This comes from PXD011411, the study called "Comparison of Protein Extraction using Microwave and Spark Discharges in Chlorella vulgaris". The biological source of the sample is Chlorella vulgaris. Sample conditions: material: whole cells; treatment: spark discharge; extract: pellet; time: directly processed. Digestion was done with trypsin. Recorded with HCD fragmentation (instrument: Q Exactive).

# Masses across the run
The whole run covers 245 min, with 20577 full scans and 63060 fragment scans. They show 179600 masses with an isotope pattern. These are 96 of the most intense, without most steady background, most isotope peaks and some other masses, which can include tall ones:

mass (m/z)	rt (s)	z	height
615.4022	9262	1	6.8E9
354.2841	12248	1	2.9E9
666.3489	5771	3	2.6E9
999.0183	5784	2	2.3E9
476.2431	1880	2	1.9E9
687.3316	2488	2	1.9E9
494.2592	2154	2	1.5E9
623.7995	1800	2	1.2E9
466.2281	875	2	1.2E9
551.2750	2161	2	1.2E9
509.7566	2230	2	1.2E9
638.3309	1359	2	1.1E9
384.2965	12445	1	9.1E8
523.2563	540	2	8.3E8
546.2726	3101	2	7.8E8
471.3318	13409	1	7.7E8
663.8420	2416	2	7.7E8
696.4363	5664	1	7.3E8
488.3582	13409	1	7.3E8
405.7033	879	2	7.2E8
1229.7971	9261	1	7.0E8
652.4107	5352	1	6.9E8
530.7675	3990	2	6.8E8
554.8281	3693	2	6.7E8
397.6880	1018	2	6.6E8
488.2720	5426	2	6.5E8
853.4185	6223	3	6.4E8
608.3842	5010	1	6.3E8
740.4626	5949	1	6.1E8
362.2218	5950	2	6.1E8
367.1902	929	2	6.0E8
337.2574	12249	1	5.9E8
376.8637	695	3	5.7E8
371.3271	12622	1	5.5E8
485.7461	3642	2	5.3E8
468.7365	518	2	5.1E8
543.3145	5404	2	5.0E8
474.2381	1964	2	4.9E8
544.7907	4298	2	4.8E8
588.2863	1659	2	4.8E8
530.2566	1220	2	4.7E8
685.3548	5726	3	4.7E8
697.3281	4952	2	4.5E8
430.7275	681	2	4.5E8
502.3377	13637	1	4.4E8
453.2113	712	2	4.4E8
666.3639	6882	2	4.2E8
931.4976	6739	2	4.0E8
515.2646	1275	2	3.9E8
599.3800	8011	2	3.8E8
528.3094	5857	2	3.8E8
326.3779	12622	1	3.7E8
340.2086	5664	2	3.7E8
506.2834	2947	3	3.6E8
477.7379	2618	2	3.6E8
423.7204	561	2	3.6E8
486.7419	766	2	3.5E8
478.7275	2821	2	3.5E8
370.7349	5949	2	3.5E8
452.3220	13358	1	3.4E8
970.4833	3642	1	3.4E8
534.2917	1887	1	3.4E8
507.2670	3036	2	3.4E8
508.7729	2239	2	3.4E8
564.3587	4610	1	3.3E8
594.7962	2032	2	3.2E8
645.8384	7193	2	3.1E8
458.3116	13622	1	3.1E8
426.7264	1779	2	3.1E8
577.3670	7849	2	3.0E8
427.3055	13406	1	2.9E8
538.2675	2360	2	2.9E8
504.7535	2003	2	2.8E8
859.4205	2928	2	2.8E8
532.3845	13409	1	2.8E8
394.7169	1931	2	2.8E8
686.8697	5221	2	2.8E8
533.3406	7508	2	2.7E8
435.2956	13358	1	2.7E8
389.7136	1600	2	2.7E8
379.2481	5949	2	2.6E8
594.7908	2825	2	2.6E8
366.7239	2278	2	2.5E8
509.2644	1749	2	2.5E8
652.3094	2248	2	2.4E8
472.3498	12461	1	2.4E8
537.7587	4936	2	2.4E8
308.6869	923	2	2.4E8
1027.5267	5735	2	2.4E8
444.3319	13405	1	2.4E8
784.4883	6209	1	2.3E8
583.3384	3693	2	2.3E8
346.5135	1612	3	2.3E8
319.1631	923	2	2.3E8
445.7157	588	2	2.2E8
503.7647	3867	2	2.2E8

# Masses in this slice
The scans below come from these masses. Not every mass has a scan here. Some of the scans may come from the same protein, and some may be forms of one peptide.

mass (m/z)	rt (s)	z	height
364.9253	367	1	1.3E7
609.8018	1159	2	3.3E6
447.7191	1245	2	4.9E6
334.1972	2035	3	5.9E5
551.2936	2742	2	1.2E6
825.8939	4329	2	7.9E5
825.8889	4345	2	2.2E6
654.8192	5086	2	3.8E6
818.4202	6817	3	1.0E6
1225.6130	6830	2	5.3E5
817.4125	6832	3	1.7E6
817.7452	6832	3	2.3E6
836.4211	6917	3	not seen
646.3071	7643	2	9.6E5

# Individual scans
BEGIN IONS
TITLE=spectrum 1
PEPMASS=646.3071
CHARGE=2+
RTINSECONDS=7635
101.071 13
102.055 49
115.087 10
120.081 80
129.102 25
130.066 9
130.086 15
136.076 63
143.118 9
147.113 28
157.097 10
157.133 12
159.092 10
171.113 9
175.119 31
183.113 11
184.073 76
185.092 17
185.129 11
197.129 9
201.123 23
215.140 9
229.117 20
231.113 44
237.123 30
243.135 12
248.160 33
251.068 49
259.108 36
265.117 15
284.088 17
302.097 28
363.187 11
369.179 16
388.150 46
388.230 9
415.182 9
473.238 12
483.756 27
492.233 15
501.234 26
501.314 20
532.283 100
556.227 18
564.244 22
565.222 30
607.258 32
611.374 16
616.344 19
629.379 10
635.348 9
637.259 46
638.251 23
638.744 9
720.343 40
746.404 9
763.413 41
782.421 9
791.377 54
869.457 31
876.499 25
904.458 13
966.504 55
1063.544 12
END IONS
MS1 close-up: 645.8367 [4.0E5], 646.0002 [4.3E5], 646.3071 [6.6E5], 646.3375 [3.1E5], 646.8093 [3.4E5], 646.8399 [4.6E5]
What it could be:
* [-17.0265]-QFELALDEDTK | secure
Marked peaks: 101.07 = Q immonium, 102.06 = E immonium, 120.08 = F immonium, 129.10 = y_1-H2O, 130.09 = y_1-NH3, 147.11 = y_1, 231.11 = a_2, 248.16 = y_2, 259.11 = b_2, 363.19 = y_3, 388.15 = b_3, 473.24 = a_4, 492.23 = y_4, 501.23 = b_4, 607.26 = y_5, 720.34 = y_6, 791.38 = y_7, 904.46 = y_8
Probably co-isolated: LDPPSFEALFR, 2+, precursor 646.34. Ions: 175.12 = y_1, 229.12 = b_2, 635.35 = y_5, 782.42 = y_6, 869.46 = y_7, 966.50 = y_8

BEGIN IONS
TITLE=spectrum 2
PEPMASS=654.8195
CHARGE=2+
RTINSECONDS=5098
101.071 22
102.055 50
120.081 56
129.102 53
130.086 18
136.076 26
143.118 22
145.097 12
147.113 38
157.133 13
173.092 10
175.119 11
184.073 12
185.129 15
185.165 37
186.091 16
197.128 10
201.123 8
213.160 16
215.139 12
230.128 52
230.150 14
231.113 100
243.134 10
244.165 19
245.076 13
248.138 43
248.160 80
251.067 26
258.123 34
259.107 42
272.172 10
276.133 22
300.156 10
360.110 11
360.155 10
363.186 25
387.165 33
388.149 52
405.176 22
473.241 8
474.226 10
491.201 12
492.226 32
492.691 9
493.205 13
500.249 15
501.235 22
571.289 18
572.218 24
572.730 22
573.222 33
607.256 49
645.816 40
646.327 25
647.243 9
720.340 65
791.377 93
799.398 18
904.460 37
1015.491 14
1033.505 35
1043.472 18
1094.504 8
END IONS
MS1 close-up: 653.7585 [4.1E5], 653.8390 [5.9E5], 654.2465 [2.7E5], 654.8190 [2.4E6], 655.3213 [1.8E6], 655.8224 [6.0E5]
Against scan 1, the neutral mass is about 17.02 Da heavier. Shared peaks include that scan's y_1, y_2, y_3, y_4, y_5, y_6, y_7 and y_8. Moved by the same mass: scan 1's b_2 to 276.13, b_3 to 405.18.
What it could be:
* QFELALDEDTK | secure
Marked peaks: 101.07 = a_1, 102.06 = E immonium, 120.08 = F immonium, 129.10 = y_1-H2O, 130.09 = y_1-NH3, 147.11 = y_1, 157.13 = internal LA-CO, 185.13 = internal LA, 215.14 = internal EL-CO, 230.15 = y_2-H2O, 243.13 = internal EL, 245.08 = internal DE, 248.14 = a_2, 248.16 = y_2, 258.12 = b_2-H2O, 259.11 = b_2-NH3, 276.13 = b_2, 300.16 = internal ALD, 363.19 = y_3, 387.17 = b_3-H2O, 388.15 = b_3-NH3, 405.18 = b_3, 492.23 = y_4, 500.25 = b_4-H2O, 501.24 = b_4-NH3, 571.29 = b_5-H2O, 607.26 = y_5, 645.82 = precursor-H2O²⁺, 720.34 = y_6, 791.38 = y_7, 799.40 = b_7-H2O, 904.46 = y_8, 1015.49 = y_9-H2O, 1033.51 = y_9, 1043.47 = b_9-H2O

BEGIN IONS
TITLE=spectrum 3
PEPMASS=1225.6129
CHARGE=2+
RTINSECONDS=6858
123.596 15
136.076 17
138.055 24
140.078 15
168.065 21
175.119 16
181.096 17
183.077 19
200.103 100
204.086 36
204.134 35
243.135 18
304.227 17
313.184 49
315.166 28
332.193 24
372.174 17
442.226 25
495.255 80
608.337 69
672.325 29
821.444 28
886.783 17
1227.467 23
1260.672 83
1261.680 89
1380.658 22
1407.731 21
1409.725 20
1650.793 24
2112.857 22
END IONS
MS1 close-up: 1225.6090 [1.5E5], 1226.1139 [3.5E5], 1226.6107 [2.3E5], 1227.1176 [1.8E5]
What it could be:
* AQIEETQGADFPAASLNVIYQGK | probable
Marked peaks: 136.08 = Y immonium, 183.08 = b_2-NH3, 200.10 = b_2, 204.13 = y_2, 243.14 = internal IE, 313.18 = b_3, 315.17 = y_3-NH3, 332.19 = y_3, 372.17 = internal IEE, 442.23 = b_4, 495.26 = y_4, 608.34 = y_5, 672.33 = b_6, 821.44 = y_7, 1260.67 = y_12, 1261.68 = y_12 M+1

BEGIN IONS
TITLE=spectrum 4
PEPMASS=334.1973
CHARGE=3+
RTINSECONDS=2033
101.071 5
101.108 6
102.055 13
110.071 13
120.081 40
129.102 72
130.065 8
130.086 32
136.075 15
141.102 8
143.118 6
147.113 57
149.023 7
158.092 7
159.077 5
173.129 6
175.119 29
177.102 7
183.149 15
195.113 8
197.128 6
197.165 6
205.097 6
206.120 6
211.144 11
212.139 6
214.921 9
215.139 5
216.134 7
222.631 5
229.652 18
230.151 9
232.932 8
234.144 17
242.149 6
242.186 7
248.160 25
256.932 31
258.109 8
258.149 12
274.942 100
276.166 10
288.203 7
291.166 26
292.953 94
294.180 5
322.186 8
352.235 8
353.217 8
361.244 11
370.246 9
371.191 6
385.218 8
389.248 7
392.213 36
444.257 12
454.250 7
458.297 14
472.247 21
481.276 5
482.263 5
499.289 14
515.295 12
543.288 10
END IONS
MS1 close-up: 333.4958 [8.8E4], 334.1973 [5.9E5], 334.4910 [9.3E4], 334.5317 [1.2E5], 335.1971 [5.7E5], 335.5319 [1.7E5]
What it could be:
* LRDSAPLTK | secure
Marked peaks: 101.11 = K immonium, 129.10 = y_1-H2O, 130.09 = y_1-NH3, 147.11 = y_1, 229.65 = y_4²⁺, 230.15 = y_2-H2O, 248.16 = y_2, 361.24 = y_3, 385.22 = b_3, 444.26 = a_4, 458.30 = y_4, 472.25 = b_4, 515.30 = a_5, 543.29 = b_5
Probably co-isolated: KLQELTGSK, 3+, precursor 335.20. Ions: 234.14 = y_2, 242.19 = b_2, 291.17 = y_3, 370.25 = b_3, 392.21 = y_4, 499.29 = b_4

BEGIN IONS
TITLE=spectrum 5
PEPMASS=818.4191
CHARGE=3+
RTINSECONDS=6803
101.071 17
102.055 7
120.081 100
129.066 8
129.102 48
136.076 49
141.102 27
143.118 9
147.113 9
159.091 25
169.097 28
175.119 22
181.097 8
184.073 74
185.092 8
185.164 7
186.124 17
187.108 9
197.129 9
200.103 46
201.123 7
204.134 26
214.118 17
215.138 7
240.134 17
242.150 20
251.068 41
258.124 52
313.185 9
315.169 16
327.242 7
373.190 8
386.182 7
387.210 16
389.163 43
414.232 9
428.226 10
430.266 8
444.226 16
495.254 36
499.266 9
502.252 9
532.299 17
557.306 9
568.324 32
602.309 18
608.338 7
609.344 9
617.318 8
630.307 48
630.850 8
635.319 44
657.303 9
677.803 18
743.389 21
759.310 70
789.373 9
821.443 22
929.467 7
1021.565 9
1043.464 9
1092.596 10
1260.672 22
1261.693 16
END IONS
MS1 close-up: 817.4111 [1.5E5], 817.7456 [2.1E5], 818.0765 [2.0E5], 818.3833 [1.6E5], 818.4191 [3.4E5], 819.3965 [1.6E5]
What it could be:
* AQIEETQGADFPAASLNVIYQGK at M+3 | probable
Marked peaks: 101.07 = Q immonium, 102.06 = E immonium, 120.08 = F immonium, 129.10 = y_1-H2O, 136.08 = Y immonium, 147.11 = y_1, 186.12 = y_2-H2O, 187.11 = y_2-NH3, 200.10 = b_2, 204.13 = y_2, 240.13 = internal PAA, 313.19 = b_3, 315.17 = y_3-NH3, 414.23 = internal SLNV, 495.25 = y_4, 608.34 = y_5, 609.34 = y_5 M+1, 630.85 = y_12²⁺, 821.44 = y_7, 1021.57 = y_9, 1043.46 = b_10, 1092.60 = y_10, 1260.67 = y_12

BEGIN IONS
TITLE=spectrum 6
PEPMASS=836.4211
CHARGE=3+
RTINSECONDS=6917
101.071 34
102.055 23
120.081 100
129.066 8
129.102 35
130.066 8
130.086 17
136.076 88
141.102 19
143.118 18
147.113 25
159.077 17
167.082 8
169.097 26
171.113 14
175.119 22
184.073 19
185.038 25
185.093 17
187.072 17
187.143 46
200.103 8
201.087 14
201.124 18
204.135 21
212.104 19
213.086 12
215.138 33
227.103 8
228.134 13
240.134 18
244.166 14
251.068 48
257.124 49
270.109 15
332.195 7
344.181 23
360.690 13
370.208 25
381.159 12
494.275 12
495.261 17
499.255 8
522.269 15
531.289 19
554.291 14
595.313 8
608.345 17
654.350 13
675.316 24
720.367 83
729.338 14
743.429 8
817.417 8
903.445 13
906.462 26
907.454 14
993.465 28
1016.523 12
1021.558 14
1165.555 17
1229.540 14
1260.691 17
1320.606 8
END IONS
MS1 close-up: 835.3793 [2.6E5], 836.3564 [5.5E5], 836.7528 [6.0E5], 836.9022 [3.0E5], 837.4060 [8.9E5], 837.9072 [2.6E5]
Compared with scan 3, the neutral mass is about 57.03 Da heavier. The peaks in common include scan 3's y_2, y_3, y_4, y_5 and y_12. Shifted by that mass: scan 3's b_3 to 370.21, b_4 to 499.26, b_6 to 729.34.
What it could be:
* [+57.0215]-AQIEETQGADFPAASLNVIYQGK | probable
Marked peaks: 101.07 = a_1, 102.06 = E immonium, 120.08 = F immonium, 129.07 = b_1, 129.10 = y_1-H2O, 130.09 = y_1-NH3, 136.08 = Y immonium, 147.11 = y_1, 204.14 = y_2, 240.13 = internal PAA, 257.12 = b_2, 332.20 = y_3, 370.21 = b_3, 495.26 = y_4, 499.26 = b_4, 554.29 = internal PAASLN, 608.35 = y_5, 729.34 = b_6, 817.42 = y_16-NH3²⁺, 1021.56 = y_9, 1229.54 = b_11-H2O, 1260.69 = y_12

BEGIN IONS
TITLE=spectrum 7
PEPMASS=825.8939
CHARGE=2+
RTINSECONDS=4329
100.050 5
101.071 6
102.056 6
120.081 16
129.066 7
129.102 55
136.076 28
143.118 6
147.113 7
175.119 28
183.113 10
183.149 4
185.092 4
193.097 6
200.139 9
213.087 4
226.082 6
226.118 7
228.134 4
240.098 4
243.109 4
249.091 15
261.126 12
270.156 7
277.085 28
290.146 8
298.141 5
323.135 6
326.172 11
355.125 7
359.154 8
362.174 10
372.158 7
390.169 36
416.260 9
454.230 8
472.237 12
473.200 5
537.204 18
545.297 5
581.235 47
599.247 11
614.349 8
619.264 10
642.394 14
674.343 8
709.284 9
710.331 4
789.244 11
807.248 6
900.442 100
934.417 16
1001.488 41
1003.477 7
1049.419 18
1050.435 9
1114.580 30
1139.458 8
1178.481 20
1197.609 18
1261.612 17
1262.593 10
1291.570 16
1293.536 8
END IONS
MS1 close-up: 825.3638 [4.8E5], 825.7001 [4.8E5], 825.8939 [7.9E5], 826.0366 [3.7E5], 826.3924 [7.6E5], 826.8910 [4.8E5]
What it could be:
* M[+15.9949]EIM[+15.9949]LTPEEEAAVR | probable
Marked peaks: 102.06 = E immonium, 175.12 = y_1, 213.09 = b_2-CH4SO, 249.09 = a_2, 277.09 = b_2, 326.17 = b_3-CH4SO, 362.17 = a_3, 372.16 = b_3-H2O, 390.17 = b_3, 416.26 = y_4, 537.20 = b_4, 674.34 = y_6, 900.44 = y_8, 1001.49 = y_9, 1114.58 = y_10, 1197.61 = y_11-CH4SO, 1261.61 = y_11

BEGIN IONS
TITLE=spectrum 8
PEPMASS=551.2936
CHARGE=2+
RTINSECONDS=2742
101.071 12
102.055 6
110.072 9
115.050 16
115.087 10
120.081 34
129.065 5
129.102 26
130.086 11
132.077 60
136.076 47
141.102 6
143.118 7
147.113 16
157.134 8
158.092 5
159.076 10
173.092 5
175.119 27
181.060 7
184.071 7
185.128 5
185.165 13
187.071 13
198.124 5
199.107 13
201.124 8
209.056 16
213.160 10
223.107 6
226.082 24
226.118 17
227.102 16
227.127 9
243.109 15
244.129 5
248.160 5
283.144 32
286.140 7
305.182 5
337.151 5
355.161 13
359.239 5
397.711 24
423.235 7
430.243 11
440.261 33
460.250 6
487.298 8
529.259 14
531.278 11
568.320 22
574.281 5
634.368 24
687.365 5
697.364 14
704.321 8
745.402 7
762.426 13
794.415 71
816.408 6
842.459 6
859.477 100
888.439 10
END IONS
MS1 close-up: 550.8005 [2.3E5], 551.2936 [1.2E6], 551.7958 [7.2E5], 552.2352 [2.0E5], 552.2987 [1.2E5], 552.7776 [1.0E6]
What it could be:
* NQPQFQALR | secure
Marked peaks: 101.07 = Q immonium, 120.08 = F immonium, 158.09 = y_1-NH3, 175.12 = y_1, 226.08 = b_2-NH3, 243.11 = b_2, 359.24 = y_3, 430.24 = y_7²⁺, 487.30 = y_4, 634.37 = y_5, 745.40 = y_6-NH3, 762.43 = y_6, 842.46 = y_7-NH3, 859.48 = y_7

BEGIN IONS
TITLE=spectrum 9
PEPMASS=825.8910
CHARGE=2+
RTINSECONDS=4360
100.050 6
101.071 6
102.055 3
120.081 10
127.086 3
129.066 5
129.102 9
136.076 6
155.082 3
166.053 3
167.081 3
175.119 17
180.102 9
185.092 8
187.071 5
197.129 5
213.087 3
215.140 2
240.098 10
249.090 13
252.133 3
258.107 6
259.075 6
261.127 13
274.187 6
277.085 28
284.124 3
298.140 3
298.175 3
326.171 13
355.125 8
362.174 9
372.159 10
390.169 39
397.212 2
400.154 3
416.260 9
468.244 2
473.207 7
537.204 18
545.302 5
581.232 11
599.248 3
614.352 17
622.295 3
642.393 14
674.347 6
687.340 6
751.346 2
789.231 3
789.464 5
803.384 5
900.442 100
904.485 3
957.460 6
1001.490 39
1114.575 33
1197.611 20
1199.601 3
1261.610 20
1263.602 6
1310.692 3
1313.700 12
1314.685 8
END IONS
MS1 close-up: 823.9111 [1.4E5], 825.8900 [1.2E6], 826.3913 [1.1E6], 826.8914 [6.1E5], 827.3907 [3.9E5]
The same precursor as scan 7. Shared peaks include that scan's b_4, y_1, y_4, y_6, y_8, y_9, y_10 and y_11.
What it could be:
* M[+15.9949]EIM[+15.9949]LTPEEEAAVR | secure
Marked peaks: 102.06 = E immonium, 175.12 = y_1, 197.13 = internal LT-H2O, 213.09 = b_2-CH4SO, 215.14 = internal LT, 249.09 = a_2, 259.08 = b_2-H2O, 261.13 = internal IM[+15.9949], 274.19 = y_2, 277.09 = b_2, 326.17 = b_3-CH4SO, 362.17 = a_3, 372.16 = b_3-H2O, 390.17 = b_3, 416.26 = y_4, 473.21 = b_4-CH4SO, 537.20 = b_4, 545.30 = y_5, 674.35 = y_6, 687.34 = b_6-CH4SO, 803.38 = y_7, 900.44 = y_8, 1001.49 = y_9, 1114.58 = y_10, 1197.61 = y_11-CH4SO, 1261.61 = y_11, 1310.69 = y_12-CH4SO

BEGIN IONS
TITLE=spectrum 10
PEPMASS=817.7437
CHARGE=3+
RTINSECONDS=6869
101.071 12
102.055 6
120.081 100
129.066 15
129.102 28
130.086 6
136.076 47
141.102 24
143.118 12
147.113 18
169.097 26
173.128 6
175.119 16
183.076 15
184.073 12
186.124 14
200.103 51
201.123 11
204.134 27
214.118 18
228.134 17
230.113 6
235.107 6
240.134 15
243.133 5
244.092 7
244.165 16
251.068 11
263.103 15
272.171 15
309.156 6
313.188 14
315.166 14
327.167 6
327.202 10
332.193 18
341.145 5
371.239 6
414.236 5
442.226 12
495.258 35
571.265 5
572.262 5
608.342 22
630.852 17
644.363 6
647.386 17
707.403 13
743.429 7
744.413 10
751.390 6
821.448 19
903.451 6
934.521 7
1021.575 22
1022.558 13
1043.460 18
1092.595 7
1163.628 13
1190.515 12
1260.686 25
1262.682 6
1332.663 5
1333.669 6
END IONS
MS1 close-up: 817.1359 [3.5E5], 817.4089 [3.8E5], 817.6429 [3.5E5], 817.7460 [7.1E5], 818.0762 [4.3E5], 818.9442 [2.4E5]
What it could be:
* AQIEETQGADFPAASLNVIYQGK at M+1 | secure
Marked peaks: 101.07 = Q immonium, 102.06 = E immonium, 120.08 = F immonium, 129.07 = internal GA, 129.10 = y_1-H2O, 130.09 = y_1-NH3, 136.08 = Y immonium, 141.10 = internal PA-CO, 147.11 = y_1, 169.10 = internal PA, 173.13 = internal SL-CO, 183.08 = b_2-NH3, 186.12 = y_2-H2O, 200.10 = b_2, 201.12 = internal SL, 204.13 = y_2, 214.12 = internal NV, 228.13 = internal LN, 230.11 = internal TQ, 235.11 = internal DF-CO, 240.13 = internal PAA, 243.13 = internal IE, 244.09 = internal GAD, 263.10 = internal DF, 313.19 = b_3, 315.17 = y_3-NH3, 327.17 = internal PAAS, 327.20 = internal LNV, 332.19 = y_3, 414.24 = a_4, 442.23 = b_4, 495.26 = y_4, 571.27 = b_5, 608.34 = y_5, 630.85 = y_12²⁺, 707.40 = y_6, 821.45 = y_7, 934.52 = y_8, 1021.58 = y_9, 1043.46 = b_10, 1092.60 = y_10, 1163.63 = y_11, 1190.52 = b_11, 1260.69 = y_12

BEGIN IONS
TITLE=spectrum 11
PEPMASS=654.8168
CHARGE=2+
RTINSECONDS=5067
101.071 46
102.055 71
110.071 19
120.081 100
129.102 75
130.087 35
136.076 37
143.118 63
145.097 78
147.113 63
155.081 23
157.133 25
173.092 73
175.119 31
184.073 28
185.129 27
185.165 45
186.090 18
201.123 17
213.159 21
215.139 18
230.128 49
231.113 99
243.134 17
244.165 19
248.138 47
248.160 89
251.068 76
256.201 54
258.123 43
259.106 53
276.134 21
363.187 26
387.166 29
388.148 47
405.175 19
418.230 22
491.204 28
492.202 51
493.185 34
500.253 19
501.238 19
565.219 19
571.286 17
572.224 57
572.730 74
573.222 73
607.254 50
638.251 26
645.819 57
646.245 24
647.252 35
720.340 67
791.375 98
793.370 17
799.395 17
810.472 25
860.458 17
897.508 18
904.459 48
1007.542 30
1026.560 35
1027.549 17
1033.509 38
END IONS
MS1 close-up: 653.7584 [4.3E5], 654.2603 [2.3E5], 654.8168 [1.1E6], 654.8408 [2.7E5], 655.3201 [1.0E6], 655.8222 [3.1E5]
Same precursor as scan 2. Recurring here: that scan's y_1, y_2, y_3, y_5, y_6, y_7, y_8 and y_9.
What it could be:
* QFELALDEDTK | secure
Marked peaks: 101.07 = a_1, 102.06 = E immonium, 120.08 = F immonium, 129.10 = y_1-H2O, 130.09 = y_1-NH3, 147.11 = y_1, 248.14 = a_2, 248.16 = y_2, 258.12 = b_2-H2O, 259.11 = b_2-NH3, 276.13 = b_2, 363.19 = y_3, 387.17 = b_3-H2O, 388.15 = b_3-NH3, 405.18 = b_3, 500.25 = b_4-H2O, 501.24 = b_4-NH3, 571.29 = b_5-H2O, 607.25 = y_5, 645.82 = precursor-H2O²⁺, 720.34 = y_6, 791.38 = y_7, 799.40 = b_7-H2O, 904.46 = y_8, 1033.51 = y_9

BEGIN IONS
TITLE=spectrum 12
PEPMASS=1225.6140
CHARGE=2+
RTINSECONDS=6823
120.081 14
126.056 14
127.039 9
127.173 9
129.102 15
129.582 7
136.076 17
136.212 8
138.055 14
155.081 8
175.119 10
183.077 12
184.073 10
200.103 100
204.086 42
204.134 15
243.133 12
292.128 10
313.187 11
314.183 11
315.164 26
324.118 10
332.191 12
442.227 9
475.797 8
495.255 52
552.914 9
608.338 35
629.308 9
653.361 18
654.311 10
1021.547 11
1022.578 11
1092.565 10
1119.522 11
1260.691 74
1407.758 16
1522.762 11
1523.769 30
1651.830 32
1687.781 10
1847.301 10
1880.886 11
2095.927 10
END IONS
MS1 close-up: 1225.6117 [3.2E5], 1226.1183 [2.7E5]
The same precursor as scan 3. Recurring here: that scan's b_2, b_3, b_4, y_2, y_3, y_4, y_5 and y_12.
What it could be:
* AQIEETQGADFPAASLNVIYQGK | probable
Marked peaks: 120.08 = F immonium, 129.10 = y_1-H2O, 136.08 = Y immonium, 183.08 = b_2-NH3, 200.10 = b_2, 204.13 = y_2, 243.13 = internal IE, 292.13 = internal YQ, 313.19 = b_3, 314.18 = y_3-H2O, 315.16 = y_3-NH3, 332.19 = y_3, 442.23 = b_4, 495.26 = y_4, 608.34 = y_5, 654.31 = b_6-H2O, 1260.69 = y_12, 1407.76 = y_13

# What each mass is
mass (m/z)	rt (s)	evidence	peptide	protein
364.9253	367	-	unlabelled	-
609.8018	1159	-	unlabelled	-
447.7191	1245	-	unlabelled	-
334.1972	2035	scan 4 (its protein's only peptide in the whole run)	LRDSAPLTK	DJ-1/PfpI domain-containing protein (A0A9D4TVB2) (rests on one peptide)
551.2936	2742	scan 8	NQPQFQALR	Ubiquitin receptor RAD23 (A0A9D4Z0N1)
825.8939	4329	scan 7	M[+15.9949]EIM[+15.9949]LTPEEEAAVR	Ubiquitin receptor RAD23 (A0A9D4Z0N1)
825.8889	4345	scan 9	M[+15.9949]EIM[+15.9949]LTPEEEAAVR	Ubiquitin receptor RAD23 (A0A9D4Z0N1)
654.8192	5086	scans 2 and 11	QFELALDEDTK	Ubiquitin receptor RAD23 (A0A9D4Z0N1)
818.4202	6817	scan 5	AQIEETQGADFPAASLNVIYQGK at M+3	Ubiquitin receptor RAD23 (A0A9D4Z0N1)
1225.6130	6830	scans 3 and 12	AQIEETQGADFPAASLNVIYQGK	Ubiquitin receptor RAD23 (A0A9D4Z0N1)
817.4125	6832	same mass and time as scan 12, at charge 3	AQIEETQGADFPAASLNVIYQGK	Ubiquitin receptor RAD23 (A0A9D4Z0N1)
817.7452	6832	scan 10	AQIEETQGADFPAASLNVIYQGK at M+1	Ubiquitin receptor RAD23 (A0A9D4Z0N1)
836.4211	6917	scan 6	[+57.0215]-AQIEETQGADFPAASLNVIYQGK	Ubiquitin receptor RAD23 (A0A9D4Z0N1)
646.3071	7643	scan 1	[-17.0265]-QFELALDEDTK	Ubiquitin receptor RAD23 (A0A9D4Z0N1)

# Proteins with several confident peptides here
- Scans 1, 2, 3, 5, 6, 7, 8, 9, 10, 11 and 12: 4 peptides of Ubiquitin receptor RAD23 (D9Q98_002344, A0A9D4Z0N1). These scans cover residues 14-24, 30-52, 252-260 and 334-347 of its 383 residues.